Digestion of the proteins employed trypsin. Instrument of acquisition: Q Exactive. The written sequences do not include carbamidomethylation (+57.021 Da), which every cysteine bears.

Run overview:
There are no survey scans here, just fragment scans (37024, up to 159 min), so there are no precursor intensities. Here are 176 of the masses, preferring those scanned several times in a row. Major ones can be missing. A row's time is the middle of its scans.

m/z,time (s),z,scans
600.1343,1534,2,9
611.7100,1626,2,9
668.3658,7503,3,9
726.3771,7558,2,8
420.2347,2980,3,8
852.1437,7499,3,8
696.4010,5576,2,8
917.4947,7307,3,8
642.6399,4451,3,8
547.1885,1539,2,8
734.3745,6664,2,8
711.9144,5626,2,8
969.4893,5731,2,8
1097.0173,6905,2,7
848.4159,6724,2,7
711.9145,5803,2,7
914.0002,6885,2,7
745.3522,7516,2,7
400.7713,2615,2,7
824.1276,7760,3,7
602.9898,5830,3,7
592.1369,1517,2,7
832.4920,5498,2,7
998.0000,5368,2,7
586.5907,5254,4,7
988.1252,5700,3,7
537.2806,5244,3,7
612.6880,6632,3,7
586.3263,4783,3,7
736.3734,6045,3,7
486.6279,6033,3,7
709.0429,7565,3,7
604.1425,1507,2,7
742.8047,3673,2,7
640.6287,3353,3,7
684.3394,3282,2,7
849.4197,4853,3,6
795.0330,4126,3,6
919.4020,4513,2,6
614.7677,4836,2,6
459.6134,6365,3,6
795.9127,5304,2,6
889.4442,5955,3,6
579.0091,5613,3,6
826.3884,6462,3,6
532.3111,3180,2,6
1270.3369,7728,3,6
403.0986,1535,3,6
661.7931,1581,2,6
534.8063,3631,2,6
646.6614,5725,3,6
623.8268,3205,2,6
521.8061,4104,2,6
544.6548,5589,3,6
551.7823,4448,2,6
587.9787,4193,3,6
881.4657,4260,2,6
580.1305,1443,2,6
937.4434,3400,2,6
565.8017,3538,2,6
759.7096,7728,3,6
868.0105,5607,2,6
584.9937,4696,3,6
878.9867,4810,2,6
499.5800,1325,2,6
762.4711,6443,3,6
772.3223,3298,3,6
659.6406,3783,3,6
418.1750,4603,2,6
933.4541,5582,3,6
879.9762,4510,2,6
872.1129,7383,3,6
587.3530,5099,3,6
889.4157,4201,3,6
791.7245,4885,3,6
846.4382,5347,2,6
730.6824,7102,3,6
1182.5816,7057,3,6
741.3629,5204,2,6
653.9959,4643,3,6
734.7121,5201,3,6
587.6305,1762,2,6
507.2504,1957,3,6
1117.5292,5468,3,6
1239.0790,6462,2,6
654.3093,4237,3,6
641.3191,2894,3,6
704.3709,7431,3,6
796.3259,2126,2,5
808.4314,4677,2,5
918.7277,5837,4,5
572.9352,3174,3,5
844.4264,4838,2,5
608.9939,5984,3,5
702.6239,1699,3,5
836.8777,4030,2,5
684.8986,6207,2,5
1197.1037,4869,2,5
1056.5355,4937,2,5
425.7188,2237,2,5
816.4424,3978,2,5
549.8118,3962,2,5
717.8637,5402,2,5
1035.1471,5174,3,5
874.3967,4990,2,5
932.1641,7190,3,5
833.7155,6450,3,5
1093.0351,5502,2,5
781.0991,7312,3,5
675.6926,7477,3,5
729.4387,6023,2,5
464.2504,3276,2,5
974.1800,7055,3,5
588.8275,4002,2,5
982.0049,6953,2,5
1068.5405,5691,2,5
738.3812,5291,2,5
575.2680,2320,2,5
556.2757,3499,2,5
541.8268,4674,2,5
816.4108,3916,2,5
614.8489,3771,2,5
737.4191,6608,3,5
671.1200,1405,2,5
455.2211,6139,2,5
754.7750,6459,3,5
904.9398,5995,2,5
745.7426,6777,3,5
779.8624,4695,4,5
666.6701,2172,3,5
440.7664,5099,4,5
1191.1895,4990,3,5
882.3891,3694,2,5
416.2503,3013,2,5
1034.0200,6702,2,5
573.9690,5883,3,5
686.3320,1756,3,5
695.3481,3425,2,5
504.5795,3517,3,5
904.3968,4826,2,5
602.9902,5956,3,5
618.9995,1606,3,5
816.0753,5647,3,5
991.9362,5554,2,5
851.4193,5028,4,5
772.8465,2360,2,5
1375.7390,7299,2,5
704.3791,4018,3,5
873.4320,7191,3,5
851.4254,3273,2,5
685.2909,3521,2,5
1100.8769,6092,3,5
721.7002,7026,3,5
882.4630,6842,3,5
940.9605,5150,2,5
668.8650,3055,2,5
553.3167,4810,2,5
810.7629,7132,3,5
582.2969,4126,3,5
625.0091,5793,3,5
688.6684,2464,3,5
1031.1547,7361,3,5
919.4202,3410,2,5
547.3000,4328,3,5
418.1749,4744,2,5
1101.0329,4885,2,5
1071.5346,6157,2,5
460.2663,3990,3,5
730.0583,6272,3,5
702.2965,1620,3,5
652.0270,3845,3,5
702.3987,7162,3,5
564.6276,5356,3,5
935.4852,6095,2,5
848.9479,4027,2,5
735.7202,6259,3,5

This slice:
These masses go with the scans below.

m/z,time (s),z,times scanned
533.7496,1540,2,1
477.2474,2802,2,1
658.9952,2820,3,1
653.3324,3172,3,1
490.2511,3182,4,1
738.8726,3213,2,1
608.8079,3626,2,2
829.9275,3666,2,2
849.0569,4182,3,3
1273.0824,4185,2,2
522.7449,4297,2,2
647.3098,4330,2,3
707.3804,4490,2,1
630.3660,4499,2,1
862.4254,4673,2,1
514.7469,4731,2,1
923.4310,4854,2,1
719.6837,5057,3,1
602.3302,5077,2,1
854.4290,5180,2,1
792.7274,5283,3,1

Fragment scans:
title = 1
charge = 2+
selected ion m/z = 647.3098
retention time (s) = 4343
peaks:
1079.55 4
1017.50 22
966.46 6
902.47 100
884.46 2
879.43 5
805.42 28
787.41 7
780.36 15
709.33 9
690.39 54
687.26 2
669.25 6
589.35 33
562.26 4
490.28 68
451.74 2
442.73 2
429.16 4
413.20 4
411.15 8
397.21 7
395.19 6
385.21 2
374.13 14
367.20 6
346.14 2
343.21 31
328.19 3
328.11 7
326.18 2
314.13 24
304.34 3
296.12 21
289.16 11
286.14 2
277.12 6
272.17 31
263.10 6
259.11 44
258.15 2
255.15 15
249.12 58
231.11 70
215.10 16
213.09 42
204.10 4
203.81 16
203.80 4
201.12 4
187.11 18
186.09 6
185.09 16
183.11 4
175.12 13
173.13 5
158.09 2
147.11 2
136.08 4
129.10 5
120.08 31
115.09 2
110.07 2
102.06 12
Peptide call: EFDPDTVFAPR
Match confidence: high, 99%
Fragment matches:
  902.47 y8
  490.28 y4
  249.12 a2
  690.39 y6
  259.11 b2-H2O
  213.09 internal-DP
  589.35 y5
  272.17 y2
  343.21 y3
  120.08 immonium F
  805.42 y7
  314.13 internal-PDT
  1017.50 y9
  296.12 internal-PDT-H2O
  185.09 internal-DP-CO
  255.15 y2-NH3
  374.13 b3-H2O
  175.12 y1
  102.06 a1
  328.11 internal-DPD
  787.41 y7-H2O
  263.10 internal-FD
  277.12 b2
  173.13 internal-TV-CO
  201.12 internal-TV
  429.16 internal-DPDT
  413.20 internal-PDTV
  183.11 internal-TV-H2O
  326.18 y3-NH3
  442.73 y8-H2O++
  687.26 b6-H2O
  884.46 y8-H2O
  158.09 y1-NH3
  451.74 y8++

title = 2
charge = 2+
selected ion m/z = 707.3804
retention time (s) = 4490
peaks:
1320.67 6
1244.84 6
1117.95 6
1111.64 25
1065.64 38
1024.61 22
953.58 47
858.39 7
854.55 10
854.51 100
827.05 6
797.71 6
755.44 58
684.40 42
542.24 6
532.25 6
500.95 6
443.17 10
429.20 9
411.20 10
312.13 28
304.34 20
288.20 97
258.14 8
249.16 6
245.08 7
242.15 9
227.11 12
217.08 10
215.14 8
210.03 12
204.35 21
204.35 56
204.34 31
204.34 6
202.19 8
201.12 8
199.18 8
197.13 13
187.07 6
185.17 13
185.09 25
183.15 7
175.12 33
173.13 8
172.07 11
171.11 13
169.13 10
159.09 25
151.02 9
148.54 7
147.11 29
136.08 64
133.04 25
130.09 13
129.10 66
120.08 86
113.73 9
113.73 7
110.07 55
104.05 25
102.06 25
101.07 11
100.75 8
Peptide call: GGGMSAVVAPIADIR
Match confidence: high, 99%
Fragment matches:
  854.51 y8
  288.20 y2
  755.44 y7
  953.58 y9
  684.40 y6
  175.12 y1
  104.05 immonium M
  1111.64 y11
  1024.61 y10
  172.07 b3
  443.17 b6-H2O
  258.14 internal-SAV
  542.24 b7-H2O

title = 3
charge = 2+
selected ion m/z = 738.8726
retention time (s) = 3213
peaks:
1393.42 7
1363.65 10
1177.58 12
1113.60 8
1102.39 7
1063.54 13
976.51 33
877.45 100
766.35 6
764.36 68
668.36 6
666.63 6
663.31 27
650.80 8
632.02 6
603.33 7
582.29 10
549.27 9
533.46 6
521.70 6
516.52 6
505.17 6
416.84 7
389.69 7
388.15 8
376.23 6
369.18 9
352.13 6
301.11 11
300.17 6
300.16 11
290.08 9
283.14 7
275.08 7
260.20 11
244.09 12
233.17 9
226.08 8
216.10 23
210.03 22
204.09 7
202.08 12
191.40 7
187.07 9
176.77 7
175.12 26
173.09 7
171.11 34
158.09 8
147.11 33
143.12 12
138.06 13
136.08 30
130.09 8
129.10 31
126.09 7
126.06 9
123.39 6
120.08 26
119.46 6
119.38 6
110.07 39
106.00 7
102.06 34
Peptide call: IGENSVITNCELK
Match confidence: high, 99%
Fragment matches:
  877.45 y7
  764.36 y6
  102.06 immonium E
  171.11 b2
  147.11 y1
  976.51 y8
  129.10 y1-H2O
  663.31 y5
  216.10 internal-TN
  1063.54 y9
  244.09 internal-EN
  202.08 internal-NS
  1177.58 y10
  143.12 a2
  260.20 y2
  300.16 b3
  301.11 internal-GEN
  582.29 b6-H2O
  1363.65 y12
  290.08 internal-CE
  549.27 y4
  187.07 internal-GE
  130.09 y1-NH3
  226.08 internal-EN-H2O
  388.15 internal-GENS
  275.08 internal-NC
  505.17 internal-TNCE

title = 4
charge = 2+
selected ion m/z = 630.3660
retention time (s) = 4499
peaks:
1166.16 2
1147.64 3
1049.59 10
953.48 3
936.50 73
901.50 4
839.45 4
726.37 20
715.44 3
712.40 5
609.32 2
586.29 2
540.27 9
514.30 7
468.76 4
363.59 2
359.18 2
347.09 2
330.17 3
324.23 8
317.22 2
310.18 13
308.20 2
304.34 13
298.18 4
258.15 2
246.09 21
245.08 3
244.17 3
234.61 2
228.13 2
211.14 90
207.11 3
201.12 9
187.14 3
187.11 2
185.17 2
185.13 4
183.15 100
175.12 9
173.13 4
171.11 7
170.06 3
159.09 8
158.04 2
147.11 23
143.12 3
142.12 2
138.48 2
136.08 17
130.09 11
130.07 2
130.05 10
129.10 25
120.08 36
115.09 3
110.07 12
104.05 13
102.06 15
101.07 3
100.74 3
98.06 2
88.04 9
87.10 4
Peptide call: IPLPISVTEYK
Match confidence: high, 99%
Fragment matches:
  183.15 a2
  211.14 b2
  936.50 y8
  129.10 y1-H2O
  147.11 y1
  726.37 y6
  136.08 immonium Y
  102.06 immonium E
  310.18 y2
  130.09 y1-NH3
  1049.59 y9
  201.12 internal-IS
  540.27 y4
  324.23 b3
  839.45 y7
  173.13 internal-IS-CO
  298.18 internal-PIS
  468.76 y8++
  330.17 internal-VTE
  308.20 internal-PLP
  187.11 internal-SV

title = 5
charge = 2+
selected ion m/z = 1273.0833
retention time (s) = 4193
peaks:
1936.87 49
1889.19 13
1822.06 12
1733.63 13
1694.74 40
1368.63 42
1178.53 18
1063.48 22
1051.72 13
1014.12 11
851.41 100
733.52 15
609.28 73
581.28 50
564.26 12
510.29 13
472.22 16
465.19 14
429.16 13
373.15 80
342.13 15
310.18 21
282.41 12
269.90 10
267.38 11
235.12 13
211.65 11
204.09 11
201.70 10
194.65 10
Peptide call: none found

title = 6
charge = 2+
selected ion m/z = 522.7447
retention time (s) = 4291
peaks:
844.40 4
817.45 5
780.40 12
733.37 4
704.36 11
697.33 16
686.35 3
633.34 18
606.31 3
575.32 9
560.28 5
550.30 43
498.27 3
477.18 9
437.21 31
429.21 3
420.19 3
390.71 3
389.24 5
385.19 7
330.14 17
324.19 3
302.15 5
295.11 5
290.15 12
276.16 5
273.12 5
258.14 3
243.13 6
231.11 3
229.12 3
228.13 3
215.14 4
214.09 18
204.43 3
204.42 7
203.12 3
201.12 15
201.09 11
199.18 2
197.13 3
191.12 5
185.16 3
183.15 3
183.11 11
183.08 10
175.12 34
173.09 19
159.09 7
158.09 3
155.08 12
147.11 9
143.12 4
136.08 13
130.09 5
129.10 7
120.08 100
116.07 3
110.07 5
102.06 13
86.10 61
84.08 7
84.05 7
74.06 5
Peptide call: EAFM(+15.99)LFDR
Match confidence: high, 99%
Fragment matches:
  120.08 immonium F
  86.10 immonium L/I
  550.30 y4
  175.12 y1
  437.21 y3
  173.09 a2
  633.34 y5-CH4SO
  330.14 b3-H2O
  697.33 y5
  102.06 a1
  780.40 y6-CH4SO
  290.15 y2
  201.09 b2
  183.08 b2-H2O
  477.18 b4-H2O
  84.05 immonium E-H2O
  295.11 internal-FM(+15.99)
  273.12 y2-NH3
  844.40 y6
  420.19 y3-NH3
  158.09 y1-NH3

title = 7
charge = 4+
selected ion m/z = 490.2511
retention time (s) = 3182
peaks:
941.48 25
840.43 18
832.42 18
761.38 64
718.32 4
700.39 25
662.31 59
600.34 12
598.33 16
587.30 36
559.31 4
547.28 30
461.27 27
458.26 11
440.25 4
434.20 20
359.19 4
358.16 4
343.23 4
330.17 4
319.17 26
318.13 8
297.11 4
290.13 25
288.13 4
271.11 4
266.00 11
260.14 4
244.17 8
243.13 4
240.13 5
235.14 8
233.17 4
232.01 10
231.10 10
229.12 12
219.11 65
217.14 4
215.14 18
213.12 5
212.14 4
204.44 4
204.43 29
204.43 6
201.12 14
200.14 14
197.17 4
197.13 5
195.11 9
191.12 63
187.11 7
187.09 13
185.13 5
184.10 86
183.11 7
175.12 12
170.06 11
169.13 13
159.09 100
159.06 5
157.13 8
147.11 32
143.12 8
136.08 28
Peptide call: KTEVEIMWTNQHGTGVK
Match confidence: high, 99%
Fragment matches:
  159.09 immonium W
  587.30 b5
  147.11 y1
  461.27 y5
  941.48 y9
  700.39 b6
  840.43 y8
  598.33 y6
  458.26 b4
  213.12 b2-NH3
  330.17 internal-TEV
  559.31 a5
  212.14 b2-H2O
  359.19 b3
  440.25 b4-H2O
  358.16 internal-EVE

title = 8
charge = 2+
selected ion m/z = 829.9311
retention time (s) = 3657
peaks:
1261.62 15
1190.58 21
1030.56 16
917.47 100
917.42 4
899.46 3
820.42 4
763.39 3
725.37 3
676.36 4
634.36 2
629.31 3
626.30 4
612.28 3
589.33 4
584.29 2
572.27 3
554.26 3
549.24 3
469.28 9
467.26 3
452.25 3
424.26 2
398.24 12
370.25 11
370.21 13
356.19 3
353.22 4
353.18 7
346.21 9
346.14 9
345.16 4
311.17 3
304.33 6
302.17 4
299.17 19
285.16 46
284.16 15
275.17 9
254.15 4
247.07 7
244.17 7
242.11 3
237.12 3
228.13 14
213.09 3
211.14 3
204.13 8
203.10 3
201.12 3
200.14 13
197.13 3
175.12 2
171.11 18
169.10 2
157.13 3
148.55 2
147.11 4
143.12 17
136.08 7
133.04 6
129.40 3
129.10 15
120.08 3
Peptide call: AVNLACLPGSSGSVAAGK
Match confidence: high, 99%
Fragment matches:
  917.47 y11
  285.16 b3
  1190.58 y13
  299.17 internal-NLA
  171.11 b2
  143.12 a2
  1030.56 y12
  1261.62 y14
  129.10 y1-H2O
  228.13 internal-NL
  200.14 internal-NL-CO
  398.24 b4
  370.25 a4
  275.17 y3
  346.21 y4
  469.28 b5
  204.13 y2
  133.04 immonium C(cam)
  345.16 internal-LAC
  147.11 y1
  820.42 y10
  589.33 y7
  676.36 y8
  211.14 internal-LP
  612.28 b6-NH3
  725.37 b7-NH3
  899.46 y11-H2O
  629.31 b6
  452.25 b5-NH3
  763.39 y9
  242.11 internal-PGS

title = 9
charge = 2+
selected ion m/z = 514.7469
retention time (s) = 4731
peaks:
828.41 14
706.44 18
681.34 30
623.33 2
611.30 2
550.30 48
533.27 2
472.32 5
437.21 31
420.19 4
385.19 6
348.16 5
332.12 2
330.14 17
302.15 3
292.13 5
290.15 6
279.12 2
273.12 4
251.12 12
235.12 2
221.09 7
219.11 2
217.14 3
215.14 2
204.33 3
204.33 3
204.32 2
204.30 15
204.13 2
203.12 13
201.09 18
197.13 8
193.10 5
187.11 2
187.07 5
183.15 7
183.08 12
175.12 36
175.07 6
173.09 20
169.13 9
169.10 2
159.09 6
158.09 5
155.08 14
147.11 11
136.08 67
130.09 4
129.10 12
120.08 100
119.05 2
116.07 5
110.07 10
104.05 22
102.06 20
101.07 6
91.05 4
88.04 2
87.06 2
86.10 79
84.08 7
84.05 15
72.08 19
Against scan 6, this peptide measures about 16.00 Da lighter. Shared peaks include scan 6's b2, y1, y2, y3 and y4. Shifted by that mass: that scan's y5 to 681.34, y6 to 828.41.
Peptide call: EAFMLFDR
Match confidence: high, 99%
Fragment matches:
  120.08 immonium F
  86.10 immonium L/I
  550.30 y4
  175.12 y1
  437.21 y3
  681.34 y5
  104.05 immonium M
  173.09 a2
  102.06 a1
  201.09 b2
  330.14 b3-H2O
  84.05 immonium E-H2O
  828.41 y6
  251.12 internal-FM-CO
  183.08 b2-H2O
  290.15 y2
  348.16 b3
  158.09 y1-NH3
  273.12 y2-NH3
  420.19 y3-NH3
  88.04 immonium D
  219.11 internal-AF
  533.27 y4-NH3
  279.12 internal-FM

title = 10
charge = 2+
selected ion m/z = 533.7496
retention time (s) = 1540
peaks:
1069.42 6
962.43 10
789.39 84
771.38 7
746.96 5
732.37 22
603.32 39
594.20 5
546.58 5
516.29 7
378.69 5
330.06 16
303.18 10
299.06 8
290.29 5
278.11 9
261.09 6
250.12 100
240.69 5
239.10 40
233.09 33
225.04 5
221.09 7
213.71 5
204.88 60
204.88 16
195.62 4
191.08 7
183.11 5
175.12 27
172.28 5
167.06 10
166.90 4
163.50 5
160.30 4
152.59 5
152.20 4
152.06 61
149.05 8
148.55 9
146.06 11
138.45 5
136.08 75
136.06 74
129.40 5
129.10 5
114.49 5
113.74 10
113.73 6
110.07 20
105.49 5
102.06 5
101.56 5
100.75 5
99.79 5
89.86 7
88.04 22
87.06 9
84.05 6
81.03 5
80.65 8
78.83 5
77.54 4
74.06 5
Peptide call: NYGESNVQR
Match confidence: high, 99%
Fragment matches:
  250.12 a2
  789.39 y7
  136.08 immonium Y
  603.32 y5
  175.12 y1
  732.37 y6
  303.18 y2
  278.11 b2
  87.06 a1
  516.29 y4
  771.38 y7-H2O
  261.09 b2-NH3
  84.05 immonium E-H2O
  102.06 immonium E

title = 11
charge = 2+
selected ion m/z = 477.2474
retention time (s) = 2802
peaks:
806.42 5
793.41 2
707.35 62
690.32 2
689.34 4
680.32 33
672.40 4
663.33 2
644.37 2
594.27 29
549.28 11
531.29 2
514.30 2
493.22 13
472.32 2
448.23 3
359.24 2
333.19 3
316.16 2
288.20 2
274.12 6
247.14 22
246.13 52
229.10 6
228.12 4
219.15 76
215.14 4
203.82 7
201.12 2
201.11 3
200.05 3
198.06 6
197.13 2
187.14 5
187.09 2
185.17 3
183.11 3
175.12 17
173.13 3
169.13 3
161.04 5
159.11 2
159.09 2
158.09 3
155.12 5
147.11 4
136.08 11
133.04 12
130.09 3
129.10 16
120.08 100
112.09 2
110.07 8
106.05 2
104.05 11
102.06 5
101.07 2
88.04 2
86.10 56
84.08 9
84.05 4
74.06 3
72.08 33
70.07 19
Peptide call: FVLTCGTR
Match confidence: fairly high, 95%
Fragment matches:
  120.08 immonium F
  219.15 a2
  707.35 y6
  86.10 immonium L/I
  72.08 immonium V
  594.27 y5
  247.14 b2
  175.12 y1
  493.22 y4
  133.04 immonium C(cam)
  187.14 internal-LT-CO
  806.42 y7
  215.14 internal-LT
  689.34 y6-H2O
  74.06 immonium T
  158.09 y1-NH3
  333.19 y3
  112.09 immonium R-NH3
  197.13 internal-LT-H2O
  316.16 y3-NH3
  690.32 y6-NH3

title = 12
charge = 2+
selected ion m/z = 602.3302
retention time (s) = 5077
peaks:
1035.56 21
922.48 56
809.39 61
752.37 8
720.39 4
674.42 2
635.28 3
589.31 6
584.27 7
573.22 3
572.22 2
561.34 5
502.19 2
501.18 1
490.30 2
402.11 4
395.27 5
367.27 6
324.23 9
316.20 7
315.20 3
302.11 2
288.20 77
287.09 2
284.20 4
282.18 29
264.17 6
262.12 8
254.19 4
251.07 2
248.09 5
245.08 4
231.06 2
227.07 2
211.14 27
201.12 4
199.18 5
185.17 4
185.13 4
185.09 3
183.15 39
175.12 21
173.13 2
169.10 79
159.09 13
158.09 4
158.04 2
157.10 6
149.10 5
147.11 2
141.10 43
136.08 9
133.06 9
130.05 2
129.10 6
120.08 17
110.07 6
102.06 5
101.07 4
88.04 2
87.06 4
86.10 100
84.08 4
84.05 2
Peptide call: APILGYWDIR
Match confidence: high, 99%
Fragment matches:
  86.10 immonium L/I
  169.10 b2
  288.20 y2
  809.39 y6
  922.48 y7
  141.10 a2
  183.15 internal-PI-CO
  282.18 b3
  211.14 internal-PI
  1035.56 y8
  175.12 y1
  159.09 immonium W
  136.08 immonium Y
  324.23 internal-PIL
  752.37 y5
  367.27 a4
  589.31 y4
  264.17 b3-H2O
  395.27 b4
  254.19 a3
  158.09 y1-NH3
  284.20 internal-ILG
  302.11 internal-WD
  88.04 immonium D

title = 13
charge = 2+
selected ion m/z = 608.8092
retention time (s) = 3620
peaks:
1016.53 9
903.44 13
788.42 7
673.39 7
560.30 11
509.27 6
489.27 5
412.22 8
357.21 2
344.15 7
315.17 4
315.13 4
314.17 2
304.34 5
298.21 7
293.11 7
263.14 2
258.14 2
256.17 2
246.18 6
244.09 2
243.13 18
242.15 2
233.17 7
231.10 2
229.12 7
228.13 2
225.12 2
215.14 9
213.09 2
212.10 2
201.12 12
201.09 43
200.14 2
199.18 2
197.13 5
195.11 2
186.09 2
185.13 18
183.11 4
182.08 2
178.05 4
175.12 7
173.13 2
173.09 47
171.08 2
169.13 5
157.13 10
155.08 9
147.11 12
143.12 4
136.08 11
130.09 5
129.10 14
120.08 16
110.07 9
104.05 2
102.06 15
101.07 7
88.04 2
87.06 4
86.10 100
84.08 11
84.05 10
Peptide call: AELDDIANEVK
Match confidence: high, 99%
Fragment matches:
  86.10 immonium L/I
  173.09 a2
  201.09 b2
  243.13 internal-EL
  185.13 internal-IA
  102.06 immonium E
  129.10 y1-H2O
  903.44 y8
  201.12 internal-LD-CO
  147.11 y1
  560.30 y5
  84.08 immonium K-NH3
  84.05 immonium E-H2O
  157.13 internal-IA-CO
  215.14 internal-EL-CO
  1016.53 y9
  788.42 y7
  229.12 internal-LD
  344.15 internal-LDD
  673.39 y6
  246.18 y2
  489.27 y4
  130.09 y1-NH3
  315.13 internal-ANE
  87.06 immonium N
  244.09 internal-NE
  186.09 internal-AN
  225.12 internal-EL-H2O
  88.04 immonium D
  314.17 b3
  357.21 y3-H2O

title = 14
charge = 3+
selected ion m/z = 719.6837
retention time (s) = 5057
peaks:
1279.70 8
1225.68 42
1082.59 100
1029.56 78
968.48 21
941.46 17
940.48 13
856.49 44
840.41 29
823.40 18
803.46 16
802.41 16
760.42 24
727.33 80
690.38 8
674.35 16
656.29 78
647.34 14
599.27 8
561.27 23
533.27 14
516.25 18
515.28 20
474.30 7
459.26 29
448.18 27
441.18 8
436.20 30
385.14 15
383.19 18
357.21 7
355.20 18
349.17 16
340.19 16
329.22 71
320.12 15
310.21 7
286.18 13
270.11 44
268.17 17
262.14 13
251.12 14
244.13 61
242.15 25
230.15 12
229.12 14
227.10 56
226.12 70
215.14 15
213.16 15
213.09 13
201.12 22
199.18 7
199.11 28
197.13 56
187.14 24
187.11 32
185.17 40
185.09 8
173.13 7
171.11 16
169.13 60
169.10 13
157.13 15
Peptide call: FGDQILQIDGETLAGYSSDK
Match confidence: high, 99%
Fragment matches:
  727.33 y7
  656.29 y6
  244.13 y2-H2O
  436.20 y4
  840.41 y8
  448.18 b4
  242.15 internal-LAG
  561.27 b5
  268.17 internal-TLA-H2O
  941.46 y9
  802.41 b7
  349.17 y3
  674.35 b6
  320.12 b3
  533.27 a5
  286.18 internal-TLA
  262.14 y2
  599.27 y5

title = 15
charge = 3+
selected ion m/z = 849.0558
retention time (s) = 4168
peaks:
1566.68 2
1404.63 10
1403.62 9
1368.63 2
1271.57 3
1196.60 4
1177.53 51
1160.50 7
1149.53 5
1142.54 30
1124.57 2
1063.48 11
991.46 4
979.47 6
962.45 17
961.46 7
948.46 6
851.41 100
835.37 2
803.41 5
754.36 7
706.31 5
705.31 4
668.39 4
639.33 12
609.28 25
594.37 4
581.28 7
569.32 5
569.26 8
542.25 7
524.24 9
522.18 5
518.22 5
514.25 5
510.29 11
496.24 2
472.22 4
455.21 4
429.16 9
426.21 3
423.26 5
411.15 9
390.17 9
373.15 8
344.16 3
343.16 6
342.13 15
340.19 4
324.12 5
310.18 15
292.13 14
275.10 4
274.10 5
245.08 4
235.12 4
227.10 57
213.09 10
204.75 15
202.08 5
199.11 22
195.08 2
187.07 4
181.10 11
Peptide call: unknown

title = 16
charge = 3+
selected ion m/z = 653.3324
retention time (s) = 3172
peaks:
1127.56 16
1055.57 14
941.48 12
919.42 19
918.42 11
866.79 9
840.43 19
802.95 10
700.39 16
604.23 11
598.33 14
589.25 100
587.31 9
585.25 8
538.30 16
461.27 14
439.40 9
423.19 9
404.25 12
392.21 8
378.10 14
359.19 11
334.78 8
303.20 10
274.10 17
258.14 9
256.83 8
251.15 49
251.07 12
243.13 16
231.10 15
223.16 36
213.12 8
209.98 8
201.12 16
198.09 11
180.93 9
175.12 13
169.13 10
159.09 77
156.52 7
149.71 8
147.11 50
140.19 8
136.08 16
The same neutral mass as scan 7, at another charge and at about the same time. Recurring here: scan 7's b3, b5, b6, y1, y5, y6, y8 and y9.
Peptide call: KTEVEIMWTNQHGTGVK
Match confidence: high, 99%
Fragment matches:
  159.09 immonium W
  147.11 y1
  840.43 y8
  700.39 b6
  1127.56 y10
  461.27 y5
  598.33 y6
  941.48 y9
  404.25 y4
  359.19 b3
  303.20 y3
  587.31 b5
  258.14 internal-TGV
  213.12 b2-NH3

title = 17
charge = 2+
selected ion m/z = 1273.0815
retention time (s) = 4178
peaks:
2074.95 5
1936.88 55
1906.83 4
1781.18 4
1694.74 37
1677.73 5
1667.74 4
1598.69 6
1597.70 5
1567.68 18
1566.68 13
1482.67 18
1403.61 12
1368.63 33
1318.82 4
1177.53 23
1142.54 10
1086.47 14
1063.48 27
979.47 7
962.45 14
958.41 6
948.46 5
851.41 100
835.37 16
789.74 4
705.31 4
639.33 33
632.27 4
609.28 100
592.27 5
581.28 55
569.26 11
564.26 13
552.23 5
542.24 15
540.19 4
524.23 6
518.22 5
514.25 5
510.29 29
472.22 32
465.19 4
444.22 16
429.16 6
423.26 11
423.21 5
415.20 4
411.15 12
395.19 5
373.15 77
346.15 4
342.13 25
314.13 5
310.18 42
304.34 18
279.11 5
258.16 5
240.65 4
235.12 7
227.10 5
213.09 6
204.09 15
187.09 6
Peptide call: unassigned

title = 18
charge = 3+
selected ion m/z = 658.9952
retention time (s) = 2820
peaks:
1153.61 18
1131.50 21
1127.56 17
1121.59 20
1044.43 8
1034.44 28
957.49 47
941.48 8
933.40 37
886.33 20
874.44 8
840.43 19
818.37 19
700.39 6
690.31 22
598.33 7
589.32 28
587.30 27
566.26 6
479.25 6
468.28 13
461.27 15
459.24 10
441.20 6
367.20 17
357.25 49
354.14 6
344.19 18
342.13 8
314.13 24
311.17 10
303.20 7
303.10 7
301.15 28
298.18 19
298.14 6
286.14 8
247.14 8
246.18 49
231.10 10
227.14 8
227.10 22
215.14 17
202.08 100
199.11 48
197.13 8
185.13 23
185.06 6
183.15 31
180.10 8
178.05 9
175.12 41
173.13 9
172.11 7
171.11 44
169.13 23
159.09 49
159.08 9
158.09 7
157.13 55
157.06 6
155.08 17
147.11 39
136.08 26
Peptide call: KTEVEIM(+15.99)WTNQHGTGVK as its M+1 isotope
Match confidence: high, 99%
Fragment matches:
  246.18 y2
  159.09 immonium W
  147.11 y1
  587.30 b5
  840.43 y8
  1127.56 y10
  461.27 y5
  180.10 b3++
  941.48 y9
  598.33 y6
  303.20 y3
  700.39 b6

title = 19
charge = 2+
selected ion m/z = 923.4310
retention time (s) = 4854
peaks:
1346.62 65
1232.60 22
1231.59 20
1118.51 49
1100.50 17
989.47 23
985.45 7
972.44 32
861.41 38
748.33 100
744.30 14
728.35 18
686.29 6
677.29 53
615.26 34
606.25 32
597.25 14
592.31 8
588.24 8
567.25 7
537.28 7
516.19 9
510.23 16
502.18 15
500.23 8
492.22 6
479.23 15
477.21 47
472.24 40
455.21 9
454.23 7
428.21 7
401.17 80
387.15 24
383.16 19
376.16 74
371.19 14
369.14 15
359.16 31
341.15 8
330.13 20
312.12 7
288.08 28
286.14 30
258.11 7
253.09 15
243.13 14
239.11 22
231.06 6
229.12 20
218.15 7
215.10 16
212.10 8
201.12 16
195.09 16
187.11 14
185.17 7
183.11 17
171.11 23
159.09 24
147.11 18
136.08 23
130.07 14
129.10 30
Peptide call: LGDDVDLEQIAAETHGY
Match confidence: high, 99%
Fragment matches:
  748.33 y7
  401.17 b4
  376.16 y3
  1346.62 y12
  677.29 y6
  1118.51 y10
  477.21 y4
  472.24 a5
  861.41 y8
  615.26 b6
  972.44 y9-NH3
  606.25 y5
  286.14 b3
  288.08 internal-GDD
  387.15 internal-GDDV
  136.08 immonium Y
  171.11 b2
  989.47 y9
  239.11 internal-TH
  1232.60 y11 isotope
  330.13 internal-DDV
  1231.59 y11
  229.12 internal-DL
  383.16 b4-H2O
  728.35 b7
  1100.50 y10-H2O
  195.09 internal-HG
  215.10 internal-DV
  201.12 internal-DL-CO
  243.13 internal-LE
  597.25 b6-H2O
  187.11 internal-DV-CO
  371.19 internal-LEQ
  500.23 b5
  588.24 y5-H2O
  258.11 internal-EQ
  985.45 b9
  231.06 internal-DD

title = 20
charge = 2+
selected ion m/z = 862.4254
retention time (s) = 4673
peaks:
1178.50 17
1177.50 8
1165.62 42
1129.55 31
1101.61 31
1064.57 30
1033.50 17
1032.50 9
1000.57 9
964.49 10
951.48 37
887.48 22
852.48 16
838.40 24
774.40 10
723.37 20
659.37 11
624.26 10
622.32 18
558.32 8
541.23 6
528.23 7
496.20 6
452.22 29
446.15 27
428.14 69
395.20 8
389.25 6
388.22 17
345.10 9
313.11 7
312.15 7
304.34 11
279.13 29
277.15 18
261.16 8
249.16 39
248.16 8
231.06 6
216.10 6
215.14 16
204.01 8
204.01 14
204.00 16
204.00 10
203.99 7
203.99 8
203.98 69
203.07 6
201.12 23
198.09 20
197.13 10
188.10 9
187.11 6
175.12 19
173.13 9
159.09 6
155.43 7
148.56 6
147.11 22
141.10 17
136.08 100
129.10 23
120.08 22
Peptide call: DDNTLTILDTGIGM(+15.99)TK
Match confidence: high, 99%
Fragment matches:
  428.14 b4-H2O
  1165.62 y11
  951.48 y9
  1101.61 y11-CH4SO
  1064.57 y10
  452.22 y4
  446.15 b4
  838.40 y8
  129.10 y1-H2O
  887.48 y9-CH4SO
  147.11 y1
  723.37 y7
  622.32 y6
  388.22 y4-CH4SO
  659.37 y7-CH4SO
  774.40 y8-CH4SO
  1000.57 y10-CH4SO
  345.10 b3
  558.32 y6-CH4SO
  248.16 y2
  395.20 y3
  541.23 b5-H2O
  203.07 a2
  231.06 b2

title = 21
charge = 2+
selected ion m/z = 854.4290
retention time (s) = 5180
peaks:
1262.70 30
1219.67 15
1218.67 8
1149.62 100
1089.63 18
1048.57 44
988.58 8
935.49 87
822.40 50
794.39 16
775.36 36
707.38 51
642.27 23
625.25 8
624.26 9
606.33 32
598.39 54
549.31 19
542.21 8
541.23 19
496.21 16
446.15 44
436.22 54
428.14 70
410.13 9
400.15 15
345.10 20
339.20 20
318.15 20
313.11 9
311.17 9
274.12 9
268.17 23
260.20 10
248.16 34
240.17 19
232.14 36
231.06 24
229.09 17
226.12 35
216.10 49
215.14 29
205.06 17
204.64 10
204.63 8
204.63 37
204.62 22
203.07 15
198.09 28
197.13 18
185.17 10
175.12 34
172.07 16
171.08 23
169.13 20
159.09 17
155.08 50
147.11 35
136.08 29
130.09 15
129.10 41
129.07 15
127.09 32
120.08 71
Against scan 20, this peptide measures about 15.99 Da lighter. Recurring here: scan 20's b2, b3, b4, y1 and y2. Shifted by that mass: scan 20's y4 to 436.22, y6 to 606.33, y7 to 707.38, y8 to 822.40, y9 to 935.49.
Peptide call: DDNTLTILDTGIGMTK
Match confidence: high, 99%
Fragment matches:
  1149.62 y11
  935.49 y9
  428.14 b4-H2O
  436.22 y4
  707.38 y7
  822.40 y8
  216.10 internal-NT
  1048.57 y10
  446.15 b4
  129.10 y1-H2O
  147.11 y1
  248.16 y2
  606.33 y6
  1262.70 y12
  215.14 internal-TL
  198.09 internal-NT-H2O
  231.06 b2
  642.27 b6-H2O
  345.10 b3
  541.23 b5-H2O
  549.31 y5
  197.13 internal-TL-H2O
  130.09 y1-NH3
  203.07 a2
  542.21 b5-NH3

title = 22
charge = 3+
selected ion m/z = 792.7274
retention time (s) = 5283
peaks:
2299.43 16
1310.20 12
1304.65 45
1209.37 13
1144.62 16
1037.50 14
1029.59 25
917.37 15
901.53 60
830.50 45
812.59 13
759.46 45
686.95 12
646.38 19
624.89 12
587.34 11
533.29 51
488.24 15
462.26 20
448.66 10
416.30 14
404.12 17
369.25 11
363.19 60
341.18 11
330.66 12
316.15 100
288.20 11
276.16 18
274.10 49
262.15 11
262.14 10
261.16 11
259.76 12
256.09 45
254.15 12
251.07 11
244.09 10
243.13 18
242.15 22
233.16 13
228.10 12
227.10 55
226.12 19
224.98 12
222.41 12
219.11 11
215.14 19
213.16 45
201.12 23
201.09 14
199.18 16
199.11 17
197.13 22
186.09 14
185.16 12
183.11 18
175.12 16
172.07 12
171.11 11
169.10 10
Peptide call: DGTITAANASGICDGAAALIAVSEK
Match confidence: high, 99%
Fragment matches:
  316.15 internal-VSE
  901.53 y9
  363.19 y3
  533.29 y5
  274.10 b3
  759.46 y7
  830.50 y8
  256.09 b3-H2O
  1304.65 y13
  1029.59 y11
  462.26 y4
  646.38 y6
  276.16 y2
  404.12 internal-CDGA
  1144.62 y12
  488.24 b5
  369.25 internal-AALI
  244.09 internal-DGA

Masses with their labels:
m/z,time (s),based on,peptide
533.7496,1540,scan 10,NYGESNVQR
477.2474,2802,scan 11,FVLTCGTR
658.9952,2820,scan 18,KTEVEIM(+15.99)WTNQHGTGVK as its M+1 isotope
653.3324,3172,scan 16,KTEVEIMWTNQHGTGVK
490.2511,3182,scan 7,KTEVEIMWTNQHGTGVK
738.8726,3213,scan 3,IGENSVITNCELK
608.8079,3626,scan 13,AELDDIANEVK
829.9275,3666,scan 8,AVNLACLPGSSGSVAAGK
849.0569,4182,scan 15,not assigned
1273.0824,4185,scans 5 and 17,not assigned
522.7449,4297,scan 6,EAFM(+15.99)LFDR
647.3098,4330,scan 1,EFDPDTVFAPR
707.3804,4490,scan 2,GGGMSAVVAPIADIR
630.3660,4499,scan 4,IPLPISVTEYK
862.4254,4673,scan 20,DDNTLTILDTGIGM(+15.99)TK
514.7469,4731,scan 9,EAFMLFDR
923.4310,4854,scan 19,LGDDVDLEQIAAETHGY
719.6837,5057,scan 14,FGDQILQIDGETLAGYSSDK
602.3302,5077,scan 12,APILGYWDIR
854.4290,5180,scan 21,DDNTLTILDTGIGMTK
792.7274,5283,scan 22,DGTITAANASGICDGAAALIAVSEK